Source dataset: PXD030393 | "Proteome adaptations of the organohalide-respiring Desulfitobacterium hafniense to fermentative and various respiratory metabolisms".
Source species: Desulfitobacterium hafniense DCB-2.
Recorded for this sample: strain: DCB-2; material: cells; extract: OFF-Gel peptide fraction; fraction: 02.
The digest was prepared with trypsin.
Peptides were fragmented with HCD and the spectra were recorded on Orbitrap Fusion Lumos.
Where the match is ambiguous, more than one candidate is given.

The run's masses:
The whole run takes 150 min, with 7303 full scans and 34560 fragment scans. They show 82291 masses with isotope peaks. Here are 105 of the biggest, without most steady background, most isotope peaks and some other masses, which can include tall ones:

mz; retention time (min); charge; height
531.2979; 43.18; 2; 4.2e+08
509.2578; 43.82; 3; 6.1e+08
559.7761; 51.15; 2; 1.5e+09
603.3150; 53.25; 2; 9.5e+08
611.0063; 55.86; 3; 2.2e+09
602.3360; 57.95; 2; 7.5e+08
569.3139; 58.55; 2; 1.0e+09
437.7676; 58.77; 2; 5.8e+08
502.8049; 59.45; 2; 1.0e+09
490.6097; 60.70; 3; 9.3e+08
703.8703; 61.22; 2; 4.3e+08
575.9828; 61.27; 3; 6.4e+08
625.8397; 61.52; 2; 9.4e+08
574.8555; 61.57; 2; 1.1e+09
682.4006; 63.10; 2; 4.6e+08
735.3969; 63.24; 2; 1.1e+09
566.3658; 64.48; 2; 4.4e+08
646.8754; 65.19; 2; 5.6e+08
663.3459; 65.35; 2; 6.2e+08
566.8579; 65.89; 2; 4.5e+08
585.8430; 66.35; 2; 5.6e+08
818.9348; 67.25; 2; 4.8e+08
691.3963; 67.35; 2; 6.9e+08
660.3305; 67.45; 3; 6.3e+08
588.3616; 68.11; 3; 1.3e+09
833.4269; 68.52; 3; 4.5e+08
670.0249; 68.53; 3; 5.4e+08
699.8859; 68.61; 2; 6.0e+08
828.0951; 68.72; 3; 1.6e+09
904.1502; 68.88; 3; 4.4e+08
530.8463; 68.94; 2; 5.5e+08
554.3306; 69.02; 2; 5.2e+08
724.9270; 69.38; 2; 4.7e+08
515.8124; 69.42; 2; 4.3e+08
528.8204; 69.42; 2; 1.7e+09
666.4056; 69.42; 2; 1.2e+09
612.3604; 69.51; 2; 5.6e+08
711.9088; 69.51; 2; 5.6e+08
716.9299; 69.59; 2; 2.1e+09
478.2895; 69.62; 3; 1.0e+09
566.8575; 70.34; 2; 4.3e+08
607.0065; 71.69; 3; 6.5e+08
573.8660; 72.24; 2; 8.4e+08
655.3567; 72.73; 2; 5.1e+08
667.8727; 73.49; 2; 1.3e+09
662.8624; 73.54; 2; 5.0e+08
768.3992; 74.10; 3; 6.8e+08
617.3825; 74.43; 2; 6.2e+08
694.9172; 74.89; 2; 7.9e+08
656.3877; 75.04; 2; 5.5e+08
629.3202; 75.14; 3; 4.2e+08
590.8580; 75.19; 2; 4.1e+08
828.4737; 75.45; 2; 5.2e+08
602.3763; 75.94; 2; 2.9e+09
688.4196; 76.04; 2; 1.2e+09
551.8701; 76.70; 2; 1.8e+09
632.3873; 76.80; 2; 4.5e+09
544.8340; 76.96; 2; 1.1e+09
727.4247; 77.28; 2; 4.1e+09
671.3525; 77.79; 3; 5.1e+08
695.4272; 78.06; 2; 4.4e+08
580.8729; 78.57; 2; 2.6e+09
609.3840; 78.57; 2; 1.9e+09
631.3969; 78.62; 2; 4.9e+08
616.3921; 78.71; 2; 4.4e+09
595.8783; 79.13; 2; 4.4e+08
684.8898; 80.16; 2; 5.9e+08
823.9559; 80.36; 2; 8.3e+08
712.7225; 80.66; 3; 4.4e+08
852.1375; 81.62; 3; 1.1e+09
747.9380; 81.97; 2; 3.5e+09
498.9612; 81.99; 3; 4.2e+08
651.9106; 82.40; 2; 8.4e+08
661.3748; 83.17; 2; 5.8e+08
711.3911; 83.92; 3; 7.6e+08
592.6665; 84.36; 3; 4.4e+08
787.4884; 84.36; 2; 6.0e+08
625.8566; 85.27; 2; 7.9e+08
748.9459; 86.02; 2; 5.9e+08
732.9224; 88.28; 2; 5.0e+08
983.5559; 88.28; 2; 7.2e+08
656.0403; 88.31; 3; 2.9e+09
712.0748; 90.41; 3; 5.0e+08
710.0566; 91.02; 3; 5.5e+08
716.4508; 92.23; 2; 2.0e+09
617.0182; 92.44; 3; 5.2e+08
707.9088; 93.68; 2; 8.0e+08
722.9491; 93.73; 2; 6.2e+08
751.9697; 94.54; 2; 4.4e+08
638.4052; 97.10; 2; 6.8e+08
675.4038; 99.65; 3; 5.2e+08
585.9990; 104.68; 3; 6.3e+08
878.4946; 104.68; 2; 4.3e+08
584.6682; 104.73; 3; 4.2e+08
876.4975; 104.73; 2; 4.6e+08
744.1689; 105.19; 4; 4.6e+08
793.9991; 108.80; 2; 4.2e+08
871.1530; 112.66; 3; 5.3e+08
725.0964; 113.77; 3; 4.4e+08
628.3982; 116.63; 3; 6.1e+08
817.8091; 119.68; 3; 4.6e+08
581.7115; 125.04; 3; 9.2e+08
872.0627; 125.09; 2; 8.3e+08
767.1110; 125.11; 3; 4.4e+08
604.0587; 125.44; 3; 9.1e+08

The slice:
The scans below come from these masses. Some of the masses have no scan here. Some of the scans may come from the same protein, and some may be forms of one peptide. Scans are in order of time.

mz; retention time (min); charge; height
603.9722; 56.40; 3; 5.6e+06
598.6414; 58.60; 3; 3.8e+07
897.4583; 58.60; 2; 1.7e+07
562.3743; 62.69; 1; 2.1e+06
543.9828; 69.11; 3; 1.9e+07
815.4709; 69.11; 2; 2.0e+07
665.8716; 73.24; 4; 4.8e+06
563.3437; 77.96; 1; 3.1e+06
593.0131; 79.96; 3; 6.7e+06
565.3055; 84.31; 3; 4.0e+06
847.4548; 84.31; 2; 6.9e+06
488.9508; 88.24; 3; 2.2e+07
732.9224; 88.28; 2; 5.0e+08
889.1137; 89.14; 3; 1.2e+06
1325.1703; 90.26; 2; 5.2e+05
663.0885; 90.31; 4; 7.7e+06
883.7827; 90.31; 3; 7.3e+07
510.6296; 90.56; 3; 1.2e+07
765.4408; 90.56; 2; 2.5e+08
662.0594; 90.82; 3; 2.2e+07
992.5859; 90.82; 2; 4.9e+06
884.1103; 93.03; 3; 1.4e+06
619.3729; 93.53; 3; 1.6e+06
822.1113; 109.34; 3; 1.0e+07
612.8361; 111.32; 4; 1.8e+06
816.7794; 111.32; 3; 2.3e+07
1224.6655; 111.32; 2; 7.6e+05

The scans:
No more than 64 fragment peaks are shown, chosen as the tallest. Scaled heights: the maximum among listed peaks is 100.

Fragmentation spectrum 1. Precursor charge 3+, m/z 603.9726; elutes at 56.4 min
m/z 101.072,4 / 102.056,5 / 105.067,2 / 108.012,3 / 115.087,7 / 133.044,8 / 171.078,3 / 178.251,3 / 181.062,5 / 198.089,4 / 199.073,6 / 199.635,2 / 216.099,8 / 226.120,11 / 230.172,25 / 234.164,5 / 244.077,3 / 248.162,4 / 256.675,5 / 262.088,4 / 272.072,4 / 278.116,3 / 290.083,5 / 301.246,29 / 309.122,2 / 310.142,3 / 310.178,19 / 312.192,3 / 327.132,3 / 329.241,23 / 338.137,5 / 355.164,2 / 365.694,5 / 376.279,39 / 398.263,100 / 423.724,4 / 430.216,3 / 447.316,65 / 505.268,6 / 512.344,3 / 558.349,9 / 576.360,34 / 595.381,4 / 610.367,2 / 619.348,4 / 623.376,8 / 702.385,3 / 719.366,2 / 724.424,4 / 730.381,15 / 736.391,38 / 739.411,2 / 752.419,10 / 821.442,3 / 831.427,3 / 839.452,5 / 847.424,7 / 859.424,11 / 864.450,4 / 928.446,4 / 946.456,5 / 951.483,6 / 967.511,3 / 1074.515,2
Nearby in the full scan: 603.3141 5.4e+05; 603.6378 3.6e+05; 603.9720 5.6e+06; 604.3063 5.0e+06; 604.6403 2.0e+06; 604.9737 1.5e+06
Matched peaks: 376.279 [y1], 447.316 [y2], 576.360 [y3], 736.391 [y4], 864.450 [y5], 951.483 [y6], 329.241 [b1], 730.381 [b4], 859.424 [b5], 946.456 [b6], 1074.515 [b7], 558.349 [y3-H2O], 719.366 [y4-NH3], 847.424 [y5-NH3], 423.724 [y5-H2O++], 928.446 [b6-H2O], 301.246 [a1], 702.385 [a4], 831.427 [a5], 198.089 [int(SQ-H2O)], 216.099 [int(SQ)], 262.088 [int(C[Carbamidomethyl]E-CO)], 272.072 [int(C[Carbamidomethyl]E-H2O)], 290.083 [int(C[Carbamidomethyl]E)], 101.072 [imm(Q)], 102.056 [imm(E)], 133.044 [imm(C(cam))], 230.172 [intact tag]
Interpretation: [TMT6plex]-VC[Carbamidomethyl]P[Oxidation]QESQC[Carbamidomethyl]EAK[TMT6plex]
Estimated confidence: moderate

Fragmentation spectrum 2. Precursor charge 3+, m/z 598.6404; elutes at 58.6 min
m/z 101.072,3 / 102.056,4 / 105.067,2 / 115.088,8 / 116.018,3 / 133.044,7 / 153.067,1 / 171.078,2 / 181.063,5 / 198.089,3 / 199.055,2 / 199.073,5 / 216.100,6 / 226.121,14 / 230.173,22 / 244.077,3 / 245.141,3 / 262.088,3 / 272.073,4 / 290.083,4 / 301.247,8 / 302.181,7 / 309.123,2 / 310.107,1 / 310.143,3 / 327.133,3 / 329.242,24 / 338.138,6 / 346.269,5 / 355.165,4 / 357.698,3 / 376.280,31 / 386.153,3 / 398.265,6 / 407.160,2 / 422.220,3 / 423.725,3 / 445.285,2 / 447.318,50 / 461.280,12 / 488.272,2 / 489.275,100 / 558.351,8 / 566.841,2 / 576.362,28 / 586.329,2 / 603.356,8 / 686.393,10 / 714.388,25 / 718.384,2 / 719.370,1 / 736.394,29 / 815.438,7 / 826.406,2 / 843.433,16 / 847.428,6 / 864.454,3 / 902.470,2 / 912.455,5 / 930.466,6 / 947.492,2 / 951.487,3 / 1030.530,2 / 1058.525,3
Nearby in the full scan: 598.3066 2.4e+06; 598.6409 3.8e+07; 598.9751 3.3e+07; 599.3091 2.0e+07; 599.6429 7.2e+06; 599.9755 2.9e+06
Matched peaks: 376.280 [y1], 447.318 [y2], 576.362 [y3], 736.394 [y4], 864.454 [y5], 951.487 [y6], 329.242 [b1], 489.275 [b2], 586.329 [b3], 714.388 [b4], 843.433 [b5], 930.466 [b6], 1058.525 [b7], 558.351 [y3-H2O], 718.384 [y4-H2O], 719.370 [y4-NH3], 847.428 [y5-NH3], 423.725 [y5-H2O++], 826.406 [b5-NH3], 912.455 [b6-H2O], 301.247 [a1], 461.280 [a2], 686.393 [a4], 815.438 [a5], 902.470 [a6], 1030.530 [a7], 198.089 [int(SQ-H2O)], 216.100 [int(SQ)], 226.121 [int(PQ)], 262.088 [int(C[Carbamidomethyl]E-CO)], 272.073 [int(C[Carbamidomethyl]E-H2O)], 290.083 [int(C[Carbamidomethyl]E)], 355.165 [int(PQE)], 386.153 [int(C[Carbamidomethyl]PQ)], 101.072 [imm(Q)], 102.056 [imm(E)], 133.044 [imm(C(cam))], 230.173 [intact tag]
Interpretation: [TMT6plex]-VC[Carbamidomethyl]PQESQC[Carbamidomethyl]EAK[TMT6plex]
Estimated confidence: very strong

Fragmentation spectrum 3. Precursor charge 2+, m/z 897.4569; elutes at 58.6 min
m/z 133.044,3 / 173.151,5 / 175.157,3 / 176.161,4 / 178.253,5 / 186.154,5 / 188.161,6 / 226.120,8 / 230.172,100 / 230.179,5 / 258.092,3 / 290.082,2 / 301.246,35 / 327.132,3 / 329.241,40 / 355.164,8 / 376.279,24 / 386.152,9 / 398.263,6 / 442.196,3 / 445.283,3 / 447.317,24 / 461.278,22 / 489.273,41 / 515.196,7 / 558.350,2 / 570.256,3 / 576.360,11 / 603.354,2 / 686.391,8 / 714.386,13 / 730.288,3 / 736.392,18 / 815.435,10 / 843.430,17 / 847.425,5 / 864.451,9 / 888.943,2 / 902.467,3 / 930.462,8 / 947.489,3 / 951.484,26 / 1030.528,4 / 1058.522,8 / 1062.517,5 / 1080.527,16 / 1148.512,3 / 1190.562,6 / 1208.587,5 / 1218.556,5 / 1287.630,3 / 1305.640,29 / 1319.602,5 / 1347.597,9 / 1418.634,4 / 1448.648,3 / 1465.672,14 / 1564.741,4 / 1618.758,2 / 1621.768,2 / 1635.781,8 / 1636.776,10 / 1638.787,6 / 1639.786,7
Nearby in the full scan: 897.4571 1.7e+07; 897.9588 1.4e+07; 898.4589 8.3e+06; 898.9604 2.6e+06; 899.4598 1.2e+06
Same neutral mass as scan 2, in a different charge state and at about the same time. The peaks in common include scan 2's b6, b7, y1, y2, y3, y4, y5 and y6.
Matched peaks: 376.279 [y1], 447.317 [y2], 576.360 [y3], 736.392 [y4], 864.451 [y5], 951.484 [y6], 1080.527 [y7], 1208.587 [y8], 1305.640 [y9], 1465.672 [y10], 329.241 [b1], 489.273 [b2], 714.386 [b4], 843.430 [b5], 930.462 [b6], 1058.522 [b7], 1218.556 [b8], 1347.597 [b9], 1418.634 [b10], 558.350 [y3-H2O], 847.425 [y5-NH3], 1062.517 [y7-H2O], 1287.630 [y9-H2O], 1448.648 [y10-NH3], 301.246 [a1], 461.278 [a2], 686.391 [a4], 815.435 [a5], 902.467 [a6], 1030.528 [a7], 1190.562 [a8], 1319.602 [a9], 888.943 [parent-NH3++], 226.120 [int(PQ)], 258.092 [int(C[Carbamidomethyl]P)], 290.082 [int(C[Carbamidomethyl]E)], 355.164 [int(PQE)], 386.152 [int(C[Carbamidomethyl]PQ)], 442.196 [int(PQES)], 515.196 [int(C[Carbamidomethyl]PQE)], 570.256 [int(PQESQ)], 730.288 [int(PQESQC[Carbamidomethyl])], 133.044 [imm(C(cam))], 230.172 [intact tag]
Interpretation: [TMT6plex]-VC[Carbamidomethyl]PQESQC[Carbamidomethyl]EAK[TMT6plex]
Estimated confidence: very strong

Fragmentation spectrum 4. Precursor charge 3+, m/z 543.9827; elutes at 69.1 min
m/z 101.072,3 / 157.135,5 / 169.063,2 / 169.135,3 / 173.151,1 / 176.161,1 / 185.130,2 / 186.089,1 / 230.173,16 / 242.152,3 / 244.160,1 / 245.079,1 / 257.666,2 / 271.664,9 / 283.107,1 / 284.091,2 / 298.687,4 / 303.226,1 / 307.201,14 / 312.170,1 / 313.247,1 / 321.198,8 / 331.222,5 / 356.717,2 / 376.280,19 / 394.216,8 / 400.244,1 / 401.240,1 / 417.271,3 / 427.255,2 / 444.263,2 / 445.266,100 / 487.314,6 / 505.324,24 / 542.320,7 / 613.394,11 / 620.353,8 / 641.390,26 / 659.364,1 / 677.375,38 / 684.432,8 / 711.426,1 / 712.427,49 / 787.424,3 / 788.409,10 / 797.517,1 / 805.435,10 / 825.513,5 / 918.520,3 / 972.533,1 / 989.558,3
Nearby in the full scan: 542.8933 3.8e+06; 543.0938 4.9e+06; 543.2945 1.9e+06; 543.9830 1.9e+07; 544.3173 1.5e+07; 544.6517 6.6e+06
Matched peaks: 376.280 [y1], 505.324 [y2], 620.353 [y3], 677.375 [y4], 805.435 [y5], 918.520 [y6], 989.558 [y7], 331.222 [b1], 445.266 [b2], 542.320 [b3], 641.390 [b4], 712.427 [b5], 825.513 [b6], 487.314 [y2-H2O], 244.160 [y2-H2O++], 659.364 [y4-H2O], 787.424 [y5-H2O], 788.409 [y5-NH3], 394.216 [y5-H2O++], 972.533 [y7-NH3], 427.255 [b2-H2O], 303.226 [a1], 417.271 [a2], 613.394 [a4], 684.432 [a5], 797.517 [a6], 157.135 [int(AI-CO)], 185.130 [int(AI)], 186.089 [int(QG)], 242.152 [int(IQ)], 245.079 [int(DE)], 101.072 [imm(Q)], 230.173 [intact tag]
Interpretation: [TMT6plex]-TNPVAIQGDEK[TMT6plex]
Estimated confidence: very strong

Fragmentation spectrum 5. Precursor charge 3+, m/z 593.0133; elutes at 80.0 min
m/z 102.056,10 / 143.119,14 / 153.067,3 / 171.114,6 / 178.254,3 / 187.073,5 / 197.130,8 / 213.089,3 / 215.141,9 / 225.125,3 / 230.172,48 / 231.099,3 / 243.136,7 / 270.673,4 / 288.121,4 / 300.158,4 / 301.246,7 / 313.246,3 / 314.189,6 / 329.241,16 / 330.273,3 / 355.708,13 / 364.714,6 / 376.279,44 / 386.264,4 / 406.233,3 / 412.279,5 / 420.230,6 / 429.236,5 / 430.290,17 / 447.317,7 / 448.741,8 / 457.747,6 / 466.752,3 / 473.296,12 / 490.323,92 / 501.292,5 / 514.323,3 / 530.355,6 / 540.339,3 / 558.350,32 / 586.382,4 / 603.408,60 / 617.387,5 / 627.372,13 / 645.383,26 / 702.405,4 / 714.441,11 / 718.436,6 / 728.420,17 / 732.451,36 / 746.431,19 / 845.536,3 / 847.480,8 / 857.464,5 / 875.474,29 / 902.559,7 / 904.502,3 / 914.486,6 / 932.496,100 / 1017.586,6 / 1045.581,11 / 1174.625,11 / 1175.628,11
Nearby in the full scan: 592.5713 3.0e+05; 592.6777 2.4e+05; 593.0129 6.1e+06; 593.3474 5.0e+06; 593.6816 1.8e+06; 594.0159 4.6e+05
Matched peaks: 376.279 [y1], 490.323 [y2], 603.408 [y3], 732.451 [y4], 845.536 [y5], 902.559 [y6], 329.241 [b1], 430.290 [b2], 558.350 [b3], 645.383 [b4], 746.431 [b5], 875.474 [b6], 932.496 [b7], 1045.581 [b8], 1174.625 [b9], 473.296 [y2-NH3], 586.382 [y3-NH3], 714.441 [y4-H2O], 412.279 [b2-H2O], 540.339 [b3-H2O], 627.372 [b4-H2O], 728.420 [b5-H2O], 857.464 [b6-H2O], 914.486 [b7-H2O], 301.246 [a1], 530.355 [a3], 617.387 [a4], 718.436 [a5], 847.480 [a6], 904.502 [a7], 1017.586 [a8], 143.119 [int(GL-CO)], 171.114 [int(GL)], 187.073 [int(EG)], 213.089 [int(TE-H2O)], 215.141 [int(LE-CO)], 225.125 [int(LE-H2O)], 231.099 [int(TE)], 243.136 [int(LE)], 288.121 [int(TEG)], 300.158 [int(EGL)], 102.056 [imm(E)], 230.172 [intact tag], 1175.628 [b9 13C]
Interpretation: [TMT6plex]-VTQSTEGLELNK[TMT6plex]
Estimated confidence: very strong

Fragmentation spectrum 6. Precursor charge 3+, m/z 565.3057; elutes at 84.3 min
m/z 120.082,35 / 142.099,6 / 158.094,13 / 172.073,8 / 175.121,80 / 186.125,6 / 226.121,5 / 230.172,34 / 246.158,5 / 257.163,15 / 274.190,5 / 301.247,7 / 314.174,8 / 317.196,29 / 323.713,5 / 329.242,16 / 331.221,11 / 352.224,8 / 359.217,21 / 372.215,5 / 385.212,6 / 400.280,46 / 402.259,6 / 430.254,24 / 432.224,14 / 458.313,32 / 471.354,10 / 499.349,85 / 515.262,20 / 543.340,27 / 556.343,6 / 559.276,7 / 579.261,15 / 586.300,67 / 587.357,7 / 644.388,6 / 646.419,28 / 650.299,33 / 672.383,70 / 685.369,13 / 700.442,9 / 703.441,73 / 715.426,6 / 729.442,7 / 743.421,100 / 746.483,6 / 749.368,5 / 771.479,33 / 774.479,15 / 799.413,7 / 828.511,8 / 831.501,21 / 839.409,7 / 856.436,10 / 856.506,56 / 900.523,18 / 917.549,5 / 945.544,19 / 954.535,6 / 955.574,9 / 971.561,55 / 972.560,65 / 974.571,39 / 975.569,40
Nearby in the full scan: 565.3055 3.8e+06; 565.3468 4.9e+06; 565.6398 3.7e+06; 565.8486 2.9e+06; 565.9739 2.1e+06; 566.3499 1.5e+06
Matched peaks: 175.121 [y1], 246.158 [y2], 317.196 [y3], 432.224 [y4], 579.261 [y5], 650.299 [y6], 749.368 [y7], 329.242 [b1], 400.280 [b2], 499.349 [b3], 646.419 [b4], 703.441 [b5], 774.479 [b6], 831.501 [b7], 945.544 [b8], 158.094 [y1-NH3], 515.262 [y5-CH4SO], 586.300 [y6-CH4SO], 685.369 [y7-CH4SO], 799.413 [y8-CH4SO], 856.436 [y9-CH4SO], 301.247 [a1], 471.354 [a3], 746.483 [a6], 917.549 [a8], 120.082 [imm(F)], 230.172 [intact tag]
Interpretation: [TMT6plex]-VAVFGAGNVAM[Oxidation]DAAR
Estimated confidence: very strong
Probably co-isolated: [TMT6plex]-EAIEALVR/2 at m/z 565.35, with 274.190 [y2], 430.254 [b2], 458.313 [y4], 543.340 [b3], 587.357 [y5], 672.383 [b4], 700.442 [y6], 743.421 [b5], 771.479 [y7], 856.506 [b6], 955.574 [b7]

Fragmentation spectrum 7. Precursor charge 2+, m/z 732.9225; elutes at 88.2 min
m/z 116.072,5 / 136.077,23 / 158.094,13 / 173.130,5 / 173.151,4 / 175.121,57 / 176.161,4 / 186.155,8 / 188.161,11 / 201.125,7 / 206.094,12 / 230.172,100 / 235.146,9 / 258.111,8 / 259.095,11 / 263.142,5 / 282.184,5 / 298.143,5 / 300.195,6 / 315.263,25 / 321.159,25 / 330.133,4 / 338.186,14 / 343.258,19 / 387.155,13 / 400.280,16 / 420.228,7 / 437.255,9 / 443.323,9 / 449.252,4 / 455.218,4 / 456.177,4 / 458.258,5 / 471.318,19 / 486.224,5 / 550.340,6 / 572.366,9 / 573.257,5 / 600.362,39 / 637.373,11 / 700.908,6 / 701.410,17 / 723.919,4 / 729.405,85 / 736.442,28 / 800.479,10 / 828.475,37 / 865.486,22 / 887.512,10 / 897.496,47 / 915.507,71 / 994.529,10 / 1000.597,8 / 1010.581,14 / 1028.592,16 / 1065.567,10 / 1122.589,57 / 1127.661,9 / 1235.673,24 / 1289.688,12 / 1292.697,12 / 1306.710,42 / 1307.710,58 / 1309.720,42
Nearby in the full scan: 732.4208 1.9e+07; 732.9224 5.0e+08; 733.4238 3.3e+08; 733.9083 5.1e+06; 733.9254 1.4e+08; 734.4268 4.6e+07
Matched peaks: 175.121 [y1], 338.186 [y2], 437.255 [y3], 550.340 [y4], 637.373 [y5], 736.442 [y6], 865.486 [y7], 994.529 [y8], 1065.567 [y9], 1122.589 [y10], 343.258 [b1], 400.280 [b2], 471.318 [b3], 600.362 [b4], 729.405 [b5], 828.475 [b6], 915.507 [b7], 1028.592 [b8], 1127.661 [b9], 158.094 [y1-NH3], 321.159 [y2-NH3], 420.228 [y3-NH3], 897.496 [b7-H2O], 1010.581 [b8-H2O], 315.263 [a1], 443.323 [a3], 572.366 [a4], 701.410 [a5], 800.479 [a6], 887.512 [a7], 1000.597 [a8], 723.919 [parent-H2O++], 173.130 [int(SI-CO)], 201.125 [int(SI)], 235.146 [int(VY-CO)], 258.111 [int(GAE)], 259.095 [int(EE)], 263.142 [int(VY)], 282.184 [int(VSI-H2O)], 300.195 [int(VSI)], 330.133 [int(AEE)], 387.155 [int(GAEE)], 136.077 [imm(Y)], 230.172 [intact tag]
Interpretation: [TMT6plex]-LGAEEVSIVYR
Estimated confidence: very strong

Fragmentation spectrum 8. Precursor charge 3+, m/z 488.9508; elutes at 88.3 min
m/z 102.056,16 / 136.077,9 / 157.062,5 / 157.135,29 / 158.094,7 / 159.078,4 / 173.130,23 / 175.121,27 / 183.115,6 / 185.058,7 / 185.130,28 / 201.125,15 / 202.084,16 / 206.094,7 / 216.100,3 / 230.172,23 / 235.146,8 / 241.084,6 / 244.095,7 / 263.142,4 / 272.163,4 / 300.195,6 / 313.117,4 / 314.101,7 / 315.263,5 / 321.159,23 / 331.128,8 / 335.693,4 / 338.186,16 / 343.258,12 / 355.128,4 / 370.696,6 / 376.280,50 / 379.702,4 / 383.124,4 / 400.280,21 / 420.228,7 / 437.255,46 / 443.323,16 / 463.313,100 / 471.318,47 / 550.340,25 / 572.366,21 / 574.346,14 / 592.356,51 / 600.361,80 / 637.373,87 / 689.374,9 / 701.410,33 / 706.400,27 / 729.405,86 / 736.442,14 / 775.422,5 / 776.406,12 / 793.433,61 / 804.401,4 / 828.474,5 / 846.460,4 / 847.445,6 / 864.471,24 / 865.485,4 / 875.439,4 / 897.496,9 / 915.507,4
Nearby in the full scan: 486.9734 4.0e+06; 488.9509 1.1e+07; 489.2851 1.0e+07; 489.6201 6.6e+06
The same neutral mass as scan 7, in a different charge state and at about the same time. Shared peaks include that scan's b7, y1, y2, y3, y4, y5, y6 and y7.
Matched peaks: 175.121 [y1], 338.186 [y2], 437.255 [y3], 550.340 [y4], 637.373 [y5], 736.442 [y6], 865.485 [y7], 343.258 [b1], 400.280 [b2], 471.318 [b3], 600.361 [b4], 729.405 [b5], 828.474 [b6], 915.507 [b7], 158.094 [y1-NH3], 321.159 [y2-NH3], 420.228 [y3-NH3], 897.496 [b7-H2O], 315.263 [a1], 443.323 [a3], 572.366 [a4], 701.410 [a5], 173.130 [int(SI-CO)], 183.115 [int(SI-H2O)], 201.125 [int(SI)], 235.146 [int(VY-CO)], 263.142 [int(VY)], 300.195 [int(VSI)], 102.056 [imm(E)], 136.077 [imm(Y)], 230.172 [intact tag]
Interpretation: [TMT6plex]-LGAEEVSIVYR
Estimated confidence: very strong

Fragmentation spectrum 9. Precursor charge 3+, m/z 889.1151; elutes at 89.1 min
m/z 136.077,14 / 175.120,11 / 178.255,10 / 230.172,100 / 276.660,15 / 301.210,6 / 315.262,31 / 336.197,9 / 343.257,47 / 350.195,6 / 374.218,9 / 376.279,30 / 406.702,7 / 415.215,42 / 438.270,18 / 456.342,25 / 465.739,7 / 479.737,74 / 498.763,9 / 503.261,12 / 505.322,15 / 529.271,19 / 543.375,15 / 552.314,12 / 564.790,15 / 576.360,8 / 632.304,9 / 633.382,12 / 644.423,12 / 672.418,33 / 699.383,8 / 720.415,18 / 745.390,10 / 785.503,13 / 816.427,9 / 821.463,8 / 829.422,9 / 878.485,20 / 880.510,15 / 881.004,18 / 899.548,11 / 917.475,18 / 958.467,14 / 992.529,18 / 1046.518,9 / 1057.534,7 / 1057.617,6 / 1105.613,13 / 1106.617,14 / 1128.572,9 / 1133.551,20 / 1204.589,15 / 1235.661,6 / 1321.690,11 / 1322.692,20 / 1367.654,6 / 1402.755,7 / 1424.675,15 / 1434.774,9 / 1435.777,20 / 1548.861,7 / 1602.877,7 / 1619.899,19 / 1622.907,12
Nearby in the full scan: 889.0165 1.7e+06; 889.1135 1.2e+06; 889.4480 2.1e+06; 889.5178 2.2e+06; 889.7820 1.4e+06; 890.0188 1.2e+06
Matched peaks: none
Interpretation: no peptide assigned

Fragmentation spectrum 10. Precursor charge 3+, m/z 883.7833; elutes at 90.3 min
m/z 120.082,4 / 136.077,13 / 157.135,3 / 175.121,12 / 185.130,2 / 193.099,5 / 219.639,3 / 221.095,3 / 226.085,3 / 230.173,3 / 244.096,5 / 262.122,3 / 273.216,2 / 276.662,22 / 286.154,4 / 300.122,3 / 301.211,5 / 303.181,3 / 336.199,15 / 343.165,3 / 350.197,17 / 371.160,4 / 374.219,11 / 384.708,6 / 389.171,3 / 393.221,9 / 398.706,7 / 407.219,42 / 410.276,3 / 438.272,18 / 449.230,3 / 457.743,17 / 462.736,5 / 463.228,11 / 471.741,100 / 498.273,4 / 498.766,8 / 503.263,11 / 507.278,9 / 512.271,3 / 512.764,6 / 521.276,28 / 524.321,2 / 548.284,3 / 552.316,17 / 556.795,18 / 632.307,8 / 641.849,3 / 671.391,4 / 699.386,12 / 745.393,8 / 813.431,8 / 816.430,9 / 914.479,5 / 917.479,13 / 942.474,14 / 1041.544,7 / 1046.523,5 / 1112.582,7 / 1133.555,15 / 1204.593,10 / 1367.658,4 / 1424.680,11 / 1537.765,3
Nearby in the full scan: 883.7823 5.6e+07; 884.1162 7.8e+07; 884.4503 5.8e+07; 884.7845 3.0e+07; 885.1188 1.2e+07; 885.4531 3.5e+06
Matched peaks: 175.121 [y1], 303.181 [y2], 374.219 [y3], 503.263 [y4], 632.307 [y5], 745.393 [y6], 816.430 [y7], 917.479 [y8], 1046.523 [y9], 1133.555 [y10], 1204.593 [y11], 1367.658 [y12], 1424.680 [y13], 1537.765 [y14], 301.211 [b1], 438.272 [b2], 219.639 [b2++], 552.316 [b3], 276.662 [b3++], 699.386 [b4], 350.197 [b4++], 813.431 [b5], 407.219 [b5++], 942.474 [b6], 471.741 [b6++], 1041.544 [b7], 521.276 [b7++], 1112.582 [b8], 556.795 [b8++], 641.849 [b10++], 286.154 [y2-NH3], 398.706 [b5-NH3++], 462.736 [b6-H2O++], 463.228 [b6-NH3++], 512.271 [b7-H2O++], 512.764 [b7-NH3++], 548.284 [b8-NH3++], 273.216 [a1], 410.276 [a2], 524.321 [a3], 671.391 [a4], 914.479 [a6], 157.135 [int(AL-CO)], 185.130 [int(AL)], 193.099 [int(GY-CO)], 221.095 [int(GY)], 226.085 [int(NE-H2O)], 244.096 [int(NE)], 262.122 [int(NF)], 343.165 [int(NEV)], 389.171 [int(ASET)], 120.082 [imm(F)], 136.077 [imm(Y)], 230.173 [intact tag]
Interpretation: [TMT6plex]-AHNFNEVALGYASETAIEEAQR
Estimated confidence: very strong

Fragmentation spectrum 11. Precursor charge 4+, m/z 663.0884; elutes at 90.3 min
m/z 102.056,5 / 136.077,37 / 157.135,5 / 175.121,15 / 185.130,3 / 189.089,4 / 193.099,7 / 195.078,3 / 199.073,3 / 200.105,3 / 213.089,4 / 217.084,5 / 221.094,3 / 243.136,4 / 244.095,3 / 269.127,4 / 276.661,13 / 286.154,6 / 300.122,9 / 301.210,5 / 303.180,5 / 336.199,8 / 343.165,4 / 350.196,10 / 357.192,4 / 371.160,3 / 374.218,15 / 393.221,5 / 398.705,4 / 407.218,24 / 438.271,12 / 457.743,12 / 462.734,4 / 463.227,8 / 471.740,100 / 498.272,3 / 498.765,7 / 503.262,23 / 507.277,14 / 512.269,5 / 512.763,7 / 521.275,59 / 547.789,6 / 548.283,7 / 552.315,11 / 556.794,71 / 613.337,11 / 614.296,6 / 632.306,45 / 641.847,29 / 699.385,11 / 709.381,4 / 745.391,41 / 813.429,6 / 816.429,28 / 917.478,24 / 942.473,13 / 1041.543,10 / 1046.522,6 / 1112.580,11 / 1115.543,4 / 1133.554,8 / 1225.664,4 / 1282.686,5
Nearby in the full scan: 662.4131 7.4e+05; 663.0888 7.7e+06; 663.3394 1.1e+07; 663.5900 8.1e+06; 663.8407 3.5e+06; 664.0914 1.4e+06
The same neutral mass as scan 10, in a different charge state and at about the same time. Recurring here: that scan's y3, y4, y5, y6, y7, y8, y9 and y10.
Matched peaks: 175.121 [y1], 303.180 [y2], 374.218 [y3], 503.262 [y4], 632.306 [y5], 745.391 [y6], 816.429 [y7], 917.478 [y8], 1046.522 [y9], 1133.554 [y10], 301.210 [b1], 438.271 [b2], 552.315 [b3], 276.661 [b3++], 699.385 [b4], 350.196 [b4++], 813.429 [b5], 407.218 [b5++], 942.473 [b6], 471.740 [b6++], 1041.543 [b7], 521.275 [b7++], 1112.580 [b8], 556.794 [b8++], 1225.664 [b9], 613.337 [b9++], 1282.686 [b10], 641.847 [b10++], 286.154 [y2-NH3], 357.192 [y3-NH3], 614.296 [y5-H2O], 1115.543 [y10-H2O], 398.705 [b5-NH3++], 462.734 [b6-H2O++], 463.227 [b6-NH3++], 512.269 [b7-H2O++], 512.763 [b7-NH3++], 547.789 [b8-H2O++], 548.283 [b8-NH3++], 157.135 [int(AL-CO)], 185.130 [int(AL)], 189.089 [int(SE-CO)], 193.099 [int(GY-CO)], 199.073 [int(SE-H2O)], 200.105 [int(AQ)], 217.084 [int(SE)], 221.094 [int(GY)], 243.136 [int(IE)], 244.095 [int(NE)], 343.165 [int(NEV)], 102.056 [imm(E)], 136.077 [imm(Y)]
Interpretation: [TMT6plex]-AHNFNEVALGYASETAIEEAQR
Estimated confidence: very strong

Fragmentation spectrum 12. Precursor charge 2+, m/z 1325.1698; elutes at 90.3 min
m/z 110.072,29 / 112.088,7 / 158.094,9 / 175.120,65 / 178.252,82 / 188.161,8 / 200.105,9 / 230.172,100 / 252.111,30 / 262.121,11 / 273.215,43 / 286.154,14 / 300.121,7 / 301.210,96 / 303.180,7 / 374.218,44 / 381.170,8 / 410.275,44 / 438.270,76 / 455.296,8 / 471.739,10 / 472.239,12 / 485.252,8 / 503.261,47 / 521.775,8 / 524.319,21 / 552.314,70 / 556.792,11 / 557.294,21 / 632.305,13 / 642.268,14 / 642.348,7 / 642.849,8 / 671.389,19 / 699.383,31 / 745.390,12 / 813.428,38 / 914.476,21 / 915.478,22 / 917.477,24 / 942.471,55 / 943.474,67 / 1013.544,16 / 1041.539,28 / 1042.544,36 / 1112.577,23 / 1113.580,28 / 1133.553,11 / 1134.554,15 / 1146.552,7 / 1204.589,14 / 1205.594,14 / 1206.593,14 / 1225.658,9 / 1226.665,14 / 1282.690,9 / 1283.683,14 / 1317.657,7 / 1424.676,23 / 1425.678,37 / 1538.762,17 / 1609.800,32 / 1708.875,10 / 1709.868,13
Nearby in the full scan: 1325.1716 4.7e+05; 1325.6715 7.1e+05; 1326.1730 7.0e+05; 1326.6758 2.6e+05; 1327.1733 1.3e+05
The same neutral mass as scan 11, at another charge and at about the same time. Shared peaks include that scan's y1, y2, y3, y4, y5, y6, y8 and y10.
Matched peaks: 175.120 [y1], 303.180 [y2], 374.218 [y3], 503.261 [y4], 632.305 [y5], 745.390 [y6], 917.477 [y8], 1133.553 [y10], 1204.589 [y11], 1424.676 [y13], 301.210 [b1], 438.270 [b2], 552.314 [b3], 699.383 [b4], 813.428 [b5], 942.471 [b6], 1041.539 [b7], 1112.577 [b8], 1225.658 [b9], 1282.690 [b10], 158.094 [y1-NH3], 286.154 [y2-NH3], 485.252 [y4-H2O], 273.215 [a1], 410.275 [a2], 524.319 [a3], 671.389 [a4], 914.476 [a6], 1013.544 [a7], 200.105 [int(AQ)], 252.111 [int(HN)], 262.121 [int(NF)], 110.072 [imm(H)], 112.088 [imm(R-NH3)], 230.172 [intact tag], 915.478 [a6 13C], 1042.544 [b7 13C], 1113.580 [b8 13C], 1134.554 [y10 13C], 1205.594 [y11 13C], 1206.593 [y11 13C2], 1425.678 [y13 13C]
Interpretation: [TMT6plex]-AHNFNEVALGYASETAIEEAQR
Estimated confidence: very strong

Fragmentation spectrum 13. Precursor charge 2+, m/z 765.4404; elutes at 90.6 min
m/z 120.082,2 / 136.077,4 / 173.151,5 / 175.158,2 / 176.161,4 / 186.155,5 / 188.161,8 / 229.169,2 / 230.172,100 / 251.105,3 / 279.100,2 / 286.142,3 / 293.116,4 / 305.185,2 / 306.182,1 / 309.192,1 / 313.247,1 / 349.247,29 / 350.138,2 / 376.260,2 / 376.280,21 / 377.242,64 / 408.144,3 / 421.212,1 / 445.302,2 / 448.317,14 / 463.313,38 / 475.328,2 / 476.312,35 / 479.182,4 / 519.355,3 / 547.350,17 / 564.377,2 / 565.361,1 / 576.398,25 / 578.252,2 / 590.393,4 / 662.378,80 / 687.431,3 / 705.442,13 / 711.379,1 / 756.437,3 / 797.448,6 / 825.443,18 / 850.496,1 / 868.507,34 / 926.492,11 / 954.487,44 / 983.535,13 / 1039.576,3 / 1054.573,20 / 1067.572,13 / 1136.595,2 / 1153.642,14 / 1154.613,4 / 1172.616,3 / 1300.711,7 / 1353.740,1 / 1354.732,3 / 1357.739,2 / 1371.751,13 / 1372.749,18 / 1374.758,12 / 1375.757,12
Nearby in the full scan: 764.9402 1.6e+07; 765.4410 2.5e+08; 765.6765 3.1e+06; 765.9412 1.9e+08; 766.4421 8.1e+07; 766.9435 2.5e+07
Matched peaks: 376.280 [y1], 463.313 [y2], 576.398 [y3], 705.442 [y4], 868.507 [y5], 983.535 [y6], 1054.573 [y7], 1153.642 [y8], 377.242 [b1], 476.312 [b2], 547.350 [b3], 662.378 [b4], 825.443 [b5], 954.487 [b6], 1067.572 [b7], 1154.613 [b8], 445.302 [y2-H2O], 687.431 [y4-H2O], 850.496 [y5-H2O], 1136.595 [b8-H2O], 349.247 [a1], 448.317 [a2], 519.355 [a3], 797.448 [a5], 926.492 [a6], 1039.576 [a7], 756.437 [parent-H2O++], 251.105 [int(DY-CO)], 279.100 [int(DY)], 286.142 [int(VAD)], 293.116 [int(YE)], 350.138 [int(ADY)], 408.144 [int(DYE)], 479.182 [int(ADYE)], 120.082 [imm(F)], 136.077 [imm(Y)], 230.172 [intact tag]
Interpretation: [TMT6plex]-FVADYEISK[TMT6plex]
Estimated confidence: very strong

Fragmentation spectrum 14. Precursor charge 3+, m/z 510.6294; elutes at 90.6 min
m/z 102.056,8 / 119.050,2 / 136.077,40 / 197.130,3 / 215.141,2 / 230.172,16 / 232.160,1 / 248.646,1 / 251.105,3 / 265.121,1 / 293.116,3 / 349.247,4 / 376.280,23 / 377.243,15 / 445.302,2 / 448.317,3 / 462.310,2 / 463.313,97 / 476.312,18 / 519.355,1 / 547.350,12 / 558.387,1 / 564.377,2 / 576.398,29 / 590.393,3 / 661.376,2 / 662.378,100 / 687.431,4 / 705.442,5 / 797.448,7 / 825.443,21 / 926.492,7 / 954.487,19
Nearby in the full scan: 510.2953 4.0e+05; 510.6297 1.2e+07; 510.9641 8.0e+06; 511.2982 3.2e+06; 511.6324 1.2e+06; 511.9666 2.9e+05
The same neutral mass as scan 13, in a different charge state and at about the same time. Shared peaks include that scan's b3, b4, b5, b6, y1, y2, y3 and y4.
Matched peaks: 376.280 [y1], 463.313 [y2], 232.160 [y2++], 576.398 [y3], 705.442 [y4], 377.243 [b1], 476.312 [b2], 547.350 [b3], 662.378 [b4], 825.443 [b5], 954.487 [b6], 445.302 [y2-H2O], 558.387 [y3-H2O], 687.431 [y4-H2O], 349.247 [a1], 448.317 [a2], 519.355 [a3], 797.448 [a5], 926.492 [a6], 265.121 [int(YE-CO)], 293.116 [int(YE)], 102.056 [imm(E)], 136.077 [imm(Y)], 230.172 [intact tag]
Interpretation: [TMT6plex]-FVADYEISK[TMT6plex]
Estimated confidence: very strong

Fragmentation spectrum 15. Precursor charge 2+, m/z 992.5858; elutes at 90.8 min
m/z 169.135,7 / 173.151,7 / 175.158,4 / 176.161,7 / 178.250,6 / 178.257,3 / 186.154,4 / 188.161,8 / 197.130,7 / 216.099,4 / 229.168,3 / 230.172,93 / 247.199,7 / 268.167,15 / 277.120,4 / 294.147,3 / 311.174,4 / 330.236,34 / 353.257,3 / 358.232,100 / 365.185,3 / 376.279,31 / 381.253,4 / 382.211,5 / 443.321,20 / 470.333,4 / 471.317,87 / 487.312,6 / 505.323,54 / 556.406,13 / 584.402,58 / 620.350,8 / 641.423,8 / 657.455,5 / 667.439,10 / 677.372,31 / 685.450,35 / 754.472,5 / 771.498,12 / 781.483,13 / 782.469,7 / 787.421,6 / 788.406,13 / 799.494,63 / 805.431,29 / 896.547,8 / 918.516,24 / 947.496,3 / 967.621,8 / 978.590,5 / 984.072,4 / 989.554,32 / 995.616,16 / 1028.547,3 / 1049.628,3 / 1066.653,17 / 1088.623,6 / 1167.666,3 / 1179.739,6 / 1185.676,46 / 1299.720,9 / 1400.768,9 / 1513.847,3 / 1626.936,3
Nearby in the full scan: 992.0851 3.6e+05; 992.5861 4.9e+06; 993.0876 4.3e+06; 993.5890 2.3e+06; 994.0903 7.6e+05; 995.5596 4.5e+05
Against scan 4, this peptide measures about 354.23 Da heavier. The peaks in common include scan 4's y1, y2, y3, y4, y5, y6 and y7. Shifted by that mass: scan 4's b1 to 685.450 (b4 here), b2 to 799.494 (b5 here), b3 to 896.547 (b6 here), b4 to 995.616 (b7 here), b5 to 1066.653 (b8 here).
Matched peaks: 376.279 [y1], 505.323 [y2], 620.350 [y3], 677.372 [y4], 805.431 [y5], 918.516 [y6], 989.554 [y7], 1088.623 [y8], 1185.676 [y9], 1299.720 [y10], 1400.768 [y11], 1513.847 [y12], 1626.936 [y13], 358.232 [b1], 471.317 [b2], 584.402 [b3], 685.450 [b4], 799.494 [b5], 896.547 [b6], 995.616 [b7], 1066.653 [b8], 1179.739 [b9], 487.312 [y2-H2O], 787.421 [y5-H2O], 788.406 [y5-NH3], 1167.666 [y9-H2O], 667.439 [b4-H2O], 781.483 [b5-H2O], 782.469 [b5-NH3], 978.590 [b7-NH3], 1049.628 [b8-NH3], 330.236 [a1], 443.321 [a2], 556.406 [a3], 657.455 [a4], 771.498 [a5], 967.621 [a7], 984.072 [parent-NH3++], 169.135 [int(PV-CO)], 197.130 [int(PV)], 216.099 [int(TN)], 268.167 [int(PVA)], 311.174 [int(NPV)], 381.253 [int(PVAI)], 382.211 [int(NPVA)], 230.172 [intact tag]
Interpretation: [TMT6plex]-QLLTNPVAIQGDEK[TMT6plex]
Estimated confidence: very strong

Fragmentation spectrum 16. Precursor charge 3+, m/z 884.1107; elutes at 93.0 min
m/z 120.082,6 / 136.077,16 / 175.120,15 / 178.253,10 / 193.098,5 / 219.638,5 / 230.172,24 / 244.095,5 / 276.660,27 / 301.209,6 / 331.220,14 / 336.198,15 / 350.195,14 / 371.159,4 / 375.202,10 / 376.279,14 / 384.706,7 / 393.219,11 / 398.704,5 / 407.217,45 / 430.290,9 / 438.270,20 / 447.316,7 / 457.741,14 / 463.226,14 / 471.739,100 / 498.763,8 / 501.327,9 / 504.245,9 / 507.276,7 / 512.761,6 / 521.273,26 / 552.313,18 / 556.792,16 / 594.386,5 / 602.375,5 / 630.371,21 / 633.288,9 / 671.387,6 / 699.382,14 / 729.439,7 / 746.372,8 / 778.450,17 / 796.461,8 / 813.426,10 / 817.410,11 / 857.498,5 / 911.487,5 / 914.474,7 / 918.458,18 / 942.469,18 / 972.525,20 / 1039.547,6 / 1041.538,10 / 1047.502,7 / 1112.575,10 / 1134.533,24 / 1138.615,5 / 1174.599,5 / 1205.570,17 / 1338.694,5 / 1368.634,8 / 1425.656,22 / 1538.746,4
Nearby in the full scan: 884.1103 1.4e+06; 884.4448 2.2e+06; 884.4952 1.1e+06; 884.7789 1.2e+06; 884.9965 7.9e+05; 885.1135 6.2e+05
Compared with scan 10, this peptide measures about 0.98 Da heavier. The peaks in common include that scan's b5++, b6, b6++, b7, b7++, b8, b8++ and y1. Moved by the same mass: scan 10's y3 to 375.202, y4 to 504.245, y5 to 633.288, y6 to 746.372, y7 to 817.410.
Matched peaks: 175.120 [y1], 375.202 [y3], 504.245 [y4], 633.288 [y5], 746.372 [y6], 817.410 [y7], 918.458 [y8], 1047.502 [y9], 1134.533 [y10], 1205.570 [y11], 1368.634 [y12], 1425.656 [y13], 1538.746 [y14], 301.209 [b1], 438.270 [b2], 219.638 [b2++], 552.313 [b3], 276.660 [b3++], 699.382 [b4], 350.195 [b4++], 813.426 [b5], 407.217 [b5++], 942.469 [b6], 471.739 [b6++], 1041.538 [b7], 521.273 [b7++], 1112.575 [b8], 556.792 [b8++], 398.704 [b5-NH3++], 463.226 [b6-NH3++], 512.761 [b7-NH3++], 671.387 [a4], 914.474 [a6], 244.095 [int(NE)], 120.082 [imm(F)], 136.077 [imm(Y)], 230.172 [intact tag]
Interpretation: [TMT6plex]-AHNFNEVALGYASETAIEEAQ[Deamidated]R
Estimated confidence: very strong

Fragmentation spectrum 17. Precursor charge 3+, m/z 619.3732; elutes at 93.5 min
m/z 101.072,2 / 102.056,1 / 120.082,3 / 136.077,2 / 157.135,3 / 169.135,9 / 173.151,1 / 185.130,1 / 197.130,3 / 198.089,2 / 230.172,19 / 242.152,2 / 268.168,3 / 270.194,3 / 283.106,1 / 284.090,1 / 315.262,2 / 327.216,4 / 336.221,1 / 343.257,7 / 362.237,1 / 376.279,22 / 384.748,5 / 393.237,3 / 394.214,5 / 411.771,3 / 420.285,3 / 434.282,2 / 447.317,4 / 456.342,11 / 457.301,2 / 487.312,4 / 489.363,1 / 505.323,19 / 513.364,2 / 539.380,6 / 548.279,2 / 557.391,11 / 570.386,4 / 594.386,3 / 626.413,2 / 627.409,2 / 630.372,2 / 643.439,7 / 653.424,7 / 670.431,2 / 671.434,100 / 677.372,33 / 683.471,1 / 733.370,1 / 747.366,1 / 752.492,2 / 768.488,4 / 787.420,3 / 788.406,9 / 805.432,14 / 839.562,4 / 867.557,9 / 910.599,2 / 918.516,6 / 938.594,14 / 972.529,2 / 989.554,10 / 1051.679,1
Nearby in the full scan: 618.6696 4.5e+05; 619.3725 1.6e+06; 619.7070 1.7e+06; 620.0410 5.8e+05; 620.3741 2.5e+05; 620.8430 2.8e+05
Against scan 15, the neutral mass is about 128.06 Da lighter. Shared peaks include that scan's y1, y2, y4, y5, y6 and y7. Moved by the same mass: that scan's b2 to 343.257 (b1 here), b3 to 456.342 (b2 here), b4 to 557.391 (b3 here), b5 to 671.434 (b4 here), b6 to 768.488 (b5 here).
Matched peaks: 376.279 [y1], 505.323 [y2], 677.372 [y4], 805.432 [y5], 918.516 [y6], 989.554 [y7], 343.257 [b1], 456.342 [b2], 557.391 [b3], 671.434 [b4], 768.488 [b5], 867.557 [b6], 938.594 [b7], 1051.679 [b8], 487.312 [y2-H2O], 787.420 [y5-H2O], 788.406 [y5-NH3], 394.214 [y5-H2O++], 972.529 [y7-NH3], 539.380 [b3-H2O], 653.424 [b4-H2O], 315.262 [a1], 643.439 [a4], 839.562 [a6], 910.599 [a7], 157.135 [int(AI-CO)], 169.135 [int(PV-CO)], 185.130 [int(AI)], 197.130 [int(PV)], 242.152 [int(IQ)], 268.168 [int(PVA)], 101.072 [imm(Q)], 102.056 [imm(E)], 230.172 [intact tag]
Interpretation: [TMT6plex]-LLTNPVAIQGDEK[TMT6plex]
Estimated confidence: very strong

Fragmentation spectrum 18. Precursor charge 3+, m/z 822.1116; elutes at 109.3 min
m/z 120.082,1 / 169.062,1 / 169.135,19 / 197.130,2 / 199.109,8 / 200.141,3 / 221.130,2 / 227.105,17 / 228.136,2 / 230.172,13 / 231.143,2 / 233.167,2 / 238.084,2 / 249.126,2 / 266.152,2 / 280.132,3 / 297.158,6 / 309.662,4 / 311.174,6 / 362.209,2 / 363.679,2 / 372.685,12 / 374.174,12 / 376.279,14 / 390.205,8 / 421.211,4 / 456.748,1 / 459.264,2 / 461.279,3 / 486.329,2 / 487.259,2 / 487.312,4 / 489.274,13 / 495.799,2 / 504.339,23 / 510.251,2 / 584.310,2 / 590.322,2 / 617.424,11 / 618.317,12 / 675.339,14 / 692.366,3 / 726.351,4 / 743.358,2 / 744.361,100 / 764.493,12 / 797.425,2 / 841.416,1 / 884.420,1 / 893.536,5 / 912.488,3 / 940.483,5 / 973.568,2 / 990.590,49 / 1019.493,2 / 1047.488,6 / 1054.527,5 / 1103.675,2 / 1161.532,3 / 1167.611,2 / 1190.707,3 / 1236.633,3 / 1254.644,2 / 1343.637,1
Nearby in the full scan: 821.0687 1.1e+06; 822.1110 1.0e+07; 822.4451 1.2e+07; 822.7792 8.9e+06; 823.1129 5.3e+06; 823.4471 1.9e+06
Matched peaks: 376.279 [y1], 504.339 [y2], 617.424 [y3], 764.493 [y4], 893.536 [y5], 990.590 [y6], 495.799 [y6++], 1103.675 [y7], 1190.707 [y8], 390.205 [b1], 489.274 [b2], 618.317 [b3], 675.339 [b4], 1047.488 [b7], 1161.532 [b8], 486.329 [y2-H2O], 487.312 [y2-NH3], 973.568 [y6-NH3], 1343.637 [b10-H2O], 362.209 [a1], 461.279 [a2], 590.322 [a3], 1019.493 [a7], 199.109 [int(PE-CO)], 200.141 [int(NI-CO)], 227.105 [int(PE)], 228.136 [int(NI)], 374.174 [int(PEF)], 487.259 [int(IPEF)], 120.082 [imm(F)], 230.172 [intact tag]
Interpretation: [TMT6plex]-C[Carbamidomethyl]VEGC[Carbamidomethyl]P[Oxidation]VNISIPEFIQK[TMT6plex]
Estimated confidence: moderate

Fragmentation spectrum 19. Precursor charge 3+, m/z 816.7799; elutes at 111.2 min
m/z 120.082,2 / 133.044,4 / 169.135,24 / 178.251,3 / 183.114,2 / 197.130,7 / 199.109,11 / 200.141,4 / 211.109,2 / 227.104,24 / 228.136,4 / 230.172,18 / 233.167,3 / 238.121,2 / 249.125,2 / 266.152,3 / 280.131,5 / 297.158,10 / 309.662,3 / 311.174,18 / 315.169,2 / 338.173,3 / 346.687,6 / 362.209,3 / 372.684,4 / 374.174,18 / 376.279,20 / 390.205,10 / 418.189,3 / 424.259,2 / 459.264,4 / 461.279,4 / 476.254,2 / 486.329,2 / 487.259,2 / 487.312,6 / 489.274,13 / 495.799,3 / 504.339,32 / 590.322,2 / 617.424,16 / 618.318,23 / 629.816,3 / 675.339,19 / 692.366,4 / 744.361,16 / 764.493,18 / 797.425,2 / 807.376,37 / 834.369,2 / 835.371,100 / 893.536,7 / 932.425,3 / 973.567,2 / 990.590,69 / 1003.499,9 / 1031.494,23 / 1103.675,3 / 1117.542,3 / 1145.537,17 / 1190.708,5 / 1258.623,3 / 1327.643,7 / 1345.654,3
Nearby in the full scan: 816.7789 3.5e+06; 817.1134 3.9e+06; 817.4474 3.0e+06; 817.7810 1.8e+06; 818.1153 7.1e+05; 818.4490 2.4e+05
Matched peaks: 376.279 [y1], 504.339 [y2], 617.424 [y3], 764.493 [y4], 893.536 [y5], 990.590 [y6], 495.799 [y6++], 1103.675 [y7], 1190.708 [y8], 390.205 [b1], 489.274 [b2], 618.318 [b3], 675.339 [b4], 835.371 [b5], 932.425 [b6], 1031.494 [b7], 1145.537 [b8], 1258.623 [b9], 1345.654 [b10], 486.329 [y2-H2O], 487.312 [y2-NH3], 973.567 [y6-NH3], 1327.643 [b10-H2O], 362.209 [a1], 461.279 [a2], 590.322 [a3], 807.376 [a5], 1003.499 [a7], 1117.542 [a8], 169.135 [int(PV-CO)], 197.130 [int(PV)], 199.109 [int(PE-CO)], 200.141 [int(NI-CO)], 227.104 [int(PE)], 228.136 [int(NI)], 297.158 [int(NIS-H2O)], 311.174 [int(PVN)], 315.169 [int(NIS)], 374.174 [int(PEF)], 424.259 [int(PVNI)], 487.259 [int(IPEF)], 120.082 [imm(F)], 133.044 [imm(C(cam))], 230.172 [intact tag]
Interpretation: [TMT6plex]-C[Carbamidomethyl]VEGC[Carbamidomethyl]PVNISIPEFIQK[TMT6plex]
Estimated confidence: very strong

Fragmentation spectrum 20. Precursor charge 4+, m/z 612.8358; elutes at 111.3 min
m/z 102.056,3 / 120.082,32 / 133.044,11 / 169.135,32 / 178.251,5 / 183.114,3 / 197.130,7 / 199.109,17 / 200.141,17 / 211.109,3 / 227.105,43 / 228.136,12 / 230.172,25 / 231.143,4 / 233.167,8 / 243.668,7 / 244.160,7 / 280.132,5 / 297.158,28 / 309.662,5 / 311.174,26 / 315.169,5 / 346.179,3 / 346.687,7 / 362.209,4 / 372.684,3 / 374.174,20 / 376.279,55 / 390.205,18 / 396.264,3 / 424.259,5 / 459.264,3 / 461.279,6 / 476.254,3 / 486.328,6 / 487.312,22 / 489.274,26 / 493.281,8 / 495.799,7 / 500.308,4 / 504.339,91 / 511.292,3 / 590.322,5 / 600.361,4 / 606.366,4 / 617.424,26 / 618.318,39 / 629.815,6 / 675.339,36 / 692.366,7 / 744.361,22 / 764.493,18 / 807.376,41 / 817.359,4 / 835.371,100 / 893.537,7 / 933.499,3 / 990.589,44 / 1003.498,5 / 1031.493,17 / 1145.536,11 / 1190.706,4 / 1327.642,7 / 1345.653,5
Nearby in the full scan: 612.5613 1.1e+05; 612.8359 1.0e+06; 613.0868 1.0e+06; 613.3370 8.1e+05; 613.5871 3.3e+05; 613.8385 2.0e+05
The same neutral mass as scan 19, at another charge and at about the same time. Shared peaks include scan 19's y1, y2, y3, y4, y5, y6, y6++ and y8.
Matched peaks: 376.279 [y1], 504.339 [y2], 617.424 [y3], 764.493 [y4], 893.537 [y5], 990.589 [y6], 495.799 [y6++], 1190.706 [y8], 390.205 [b1], 489.274 [b2], 618.318 [b3], 675.339 [b4], 835.371 [b5], 1031.493 [b7], 1145.536 [b8], 1345.653 [b10], 486.328 [y2-H2O], 487.312 [y2-NH3], 244.160 [y2-NH3++], 817.359 [b5-H2O], 1327.642 [b10-H2O], 362.209 [a1], 461.279 [a2], 590.322 [a3], 807.376 [a5], 1003.498 [a7], 169.135 [int(PV-CO)], 197.130 [int(PV)], 199.109 [int(PE-CO)], 200.141 [int(NI-CO)], 227.105 [int(PE)], 228.136 [int(NI)], 297.158 [int(NIS-H2O)], 311.174 [int(PVN)], 315.169 [int(NIS)], 374.174 [int(PEF)], 424.259 [int(PVNI)], 511.292 [int(PVNIS)], 102.056 [imm(E)], 120.082 [imm(F)], 133.044 [imm(C(cam))], 230.172 [intact tag]
Interpretation: [TMT6plex]-C[Carbamidomethyl]VEGC[Carbamidomethyl]PVNISIPEFIQK[TMT6plex]
Estimated confidence: very strong

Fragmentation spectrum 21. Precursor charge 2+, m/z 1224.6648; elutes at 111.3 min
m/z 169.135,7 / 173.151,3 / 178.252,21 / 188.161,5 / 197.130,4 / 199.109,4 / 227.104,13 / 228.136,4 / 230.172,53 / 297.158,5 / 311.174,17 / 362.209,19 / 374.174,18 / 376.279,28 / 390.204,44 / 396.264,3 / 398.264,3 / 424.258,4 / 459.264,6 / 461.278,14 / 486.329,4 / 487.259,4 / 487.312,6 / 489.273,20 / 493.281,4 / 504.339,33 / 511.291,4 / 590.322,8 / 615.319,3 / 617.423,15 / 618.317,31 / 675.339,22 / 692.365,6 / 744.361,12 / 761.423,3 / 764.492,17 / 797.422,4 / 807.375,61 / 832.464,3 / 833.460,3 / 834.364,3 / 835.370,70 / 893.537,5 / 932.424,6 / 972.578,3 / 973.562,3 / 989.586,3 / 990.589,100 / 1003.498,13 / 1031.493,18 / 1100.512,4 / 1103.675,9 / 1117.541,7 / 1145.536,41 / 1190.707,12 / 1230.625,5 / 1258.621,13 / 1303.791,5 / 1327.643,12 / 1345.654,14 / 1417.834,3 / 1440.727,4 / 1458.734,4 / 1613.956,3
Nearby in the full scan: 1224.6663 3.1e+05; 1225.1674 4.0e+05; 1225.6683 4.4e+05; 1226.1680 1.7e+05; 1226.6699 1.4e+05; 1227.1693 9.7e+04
The same neutral mass as scan 20, at another charge and at about the same time. The peaks in common include scan 20's b10, y1, y2, y3, y4, y5, y6 and y8.
Matched peaks: 376.279 [y1], 504.339 [y2], 617.423 [y3], 764.492 [y4], 893.537 [y5], 990.589 [y6], 1103.675 [y7], 1190.707 [y8], 1303.791 [y9], 1417.834 [y10], 1613.956 [y12], 390.204 [b1], 489.273 [b2], 618.317 [b3], 675.339 [b4], 835.370 [b5], 932.424 [b6], 1031.493 [b7], 1145.536 [b8], 1258.621 [b9], 1345.654 [b10], 1458.734 [b11], 486.329 [y2-H2O], 487.312 [y2-NH3], 972.578 [y6-H2O], 973.562 [y6-NH3], 1327.643 [b10-H2O], 1440.727 [b11-H2O], 362.209 [a1], 461.278 [a2], 590.322 [a3], 807.375 [a5], 1003.498 [a7], 1117.541 [a8], 1230.625 [a9], 169.135 [int(PV-CO)], 197.130 [int(PV)], 199.109 [int(PE-CO)], 227.104 [int(PE)], 228.136 [int(NI)], 311.174 [int(PVN)], 374.174 [int(PEF)], 424.258 [int(PVNI)], 487.259 [int(IPEF)], 511.291 [int(PVNIS)], 615.319 [int(PEFIQ)], 230.172 [intact tag]
Interpretation: [TMT6plex]-C[Carbamidomethyl]VEGC[Carbamidomethyl]PVNISIPEFIQK[TMT6plex]
Estimated confidence: very strong

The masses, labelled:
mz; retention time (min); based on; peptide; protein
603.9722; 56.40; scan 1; [TMT6plex]-VC[Carbamidomethyl]P[Oxidation]QESQC[Carbamidomethyl]EAK[TMT6plex] (uncertain); Glutamate synthase (NADPH), homotetrameric (B8FQ58), if the peptide is right
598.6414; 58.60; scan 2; [TMT6plex]-VC[Carbamidomethyl]PQESQC[Carbamidomethyl]EAK[TMT6plex]; Glutamate synthase (NADPH), homotetrameric (B8FQ58)
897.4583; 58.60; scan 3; [TMT6plex]-VC[Carbamidomethyl]PQESQC[Carbamidomethyl]EAK[TMT6plex]; Glutamate synthase (NADPH), homotetrameric (B8FQ58)
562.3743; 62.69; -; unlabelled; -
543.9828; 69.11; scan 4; [TMT6plex]-TNPVAIQGDEK[TMT6plex]; Glutamate synthase (NADPH), homotetrameric (B8FQ58)
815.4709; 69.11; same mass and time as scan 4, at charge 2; [TMT6plex]-TNPVAIQGDEK[TMT6plex]; Glutamate synthase (NADPH), homotetrameric (B8FQ58)
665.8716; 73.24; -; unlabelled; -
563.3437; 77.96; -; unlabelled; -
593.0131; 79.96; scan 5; [TMT6plex]-VTQSTEGLELNK[TMT6plex]; Glutamate synthase (NADPH), homotetrameric (B8FQ58)
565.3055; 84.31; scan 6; [TMT6plex]-VAVFGAGNVAM[Oxidation]DAAR; Glutamate synthase (NADPH), homotetrameric (B8FQ58)
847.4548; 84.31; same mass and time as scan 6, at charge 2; [TMT6plex]-VAVFGAGNVAM[Oxidation]DAAR; Glutamate synthase (NADPH), homotetrameric (B8FQ58)
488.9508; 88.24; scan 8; [TMT6plex]-LGAEEVSIVYR; Glutamate synthase (NADPH), homotetrameric (B8FQ58)
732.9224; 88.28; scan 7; [TMT6plex]-LGAEEVSIVYR; Glutamate synthase (NADPH), homotetrameric (B8FQ58)
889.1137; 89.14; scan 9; unlabelled; -
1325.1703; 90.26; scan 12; [TMT6plex]-AHNFNEVALGYASETAIEEAQR; Glutamate synthase (NADPH), homotetrameric (B8FQ58)
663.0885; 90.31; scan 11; [TMT6plex]-AHNFNEVALGYASETAIEEAQR; Glutamate synthase (NADPH), homotetrameric (B8FQ58)
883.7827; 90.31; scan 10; [TMT6plex]-AHNFNEVALGYASETAIEEAQR; Glutamate synthase (NADPH), homotetrameric (B8FQ58)
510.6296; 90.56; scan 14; [TMT6plex]-FVADYEISK[TMT6plex]; Glutamate synthase (NADPH), homotetrameric (B8FQ58)
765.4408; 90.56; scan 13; [TMT6plex]-FVADYEISK[TMT6plex]; Glutamate synthase (NADPH), homotetrameric (B8FQ58)
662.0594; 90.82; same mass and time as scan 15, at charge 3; [TMT6plex]-QLLTNPVAIQGDEK[TMT6plex]; Glutamate synthase (NADPH), homotetrameric (B8FQ58)
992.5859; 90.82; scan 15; [TMT6plex]-QLLTNPVAIQGDEK[TMT6plex]; Glutamate synthase (NADPH), homotetrameric (B8FQ58)
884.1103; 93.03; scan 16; [TMT6plex]-AHNFNEVALGYASETAIEEAQ[Deamidated]R; Glutamate synthase (NADPH), homotetrameric (B8FQ58)
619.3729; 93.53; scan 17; [TMT6plex]-LLTNPVAIQGDEK[TMT6plex]; Glutamate synthase (NADPH), homotetrameric (B8FQ58)
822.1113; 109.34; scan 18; [TMT6plex]-C[Carbamidomethyl]VEGC[Carbamidomethyl]P[Oxidation]VNISIPEFIQK[TMT6plex] (uncertain); Glutamate synthase (NADPH), homotetrameric (B8FQ58), if the peptide is right
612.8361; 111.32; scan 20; [TMT6plex]-C[Carbamidomethyl]VEGC[Carbamidomethyl]PVNISIPEFIQK[TMT6plex]; Glutamate synthase (NADPH), homotetrameric (B8FQ58)
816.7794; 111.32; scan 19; [TMT6plex]-C[Carbamidomethyl]VEGC[Carbamidomethyl]PVNISIPEFIQK[TMT6plex]; Glutamate synthase (NADPH), homotetrameric (B8FQ58)
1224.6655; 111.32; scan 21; [TMT6plex]-C[Carbamidomethyl]VEGC[Carbamidomethyl]PVNISIPEFIQK[TMT6plex]; Glutamate synthase (NADPH), homotetrameric (B8FQ58)

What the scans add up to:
- Scans 2, 3, 4, 5, 6, 7, 8, 10, 11, 12, 13, 14, 15, 16, 17, 19, 20 and 21: 10 peptides of Glutamate synthase (NADPH), homotetrameric (Dhaf_3501, B8FQ58). These scans cover residues 19-40, 49-65, 91-101, 119-127, 282-296, 301-311, 335-348 and 399-410 of its 463 residues. Scans 1 and 18 may belong here too.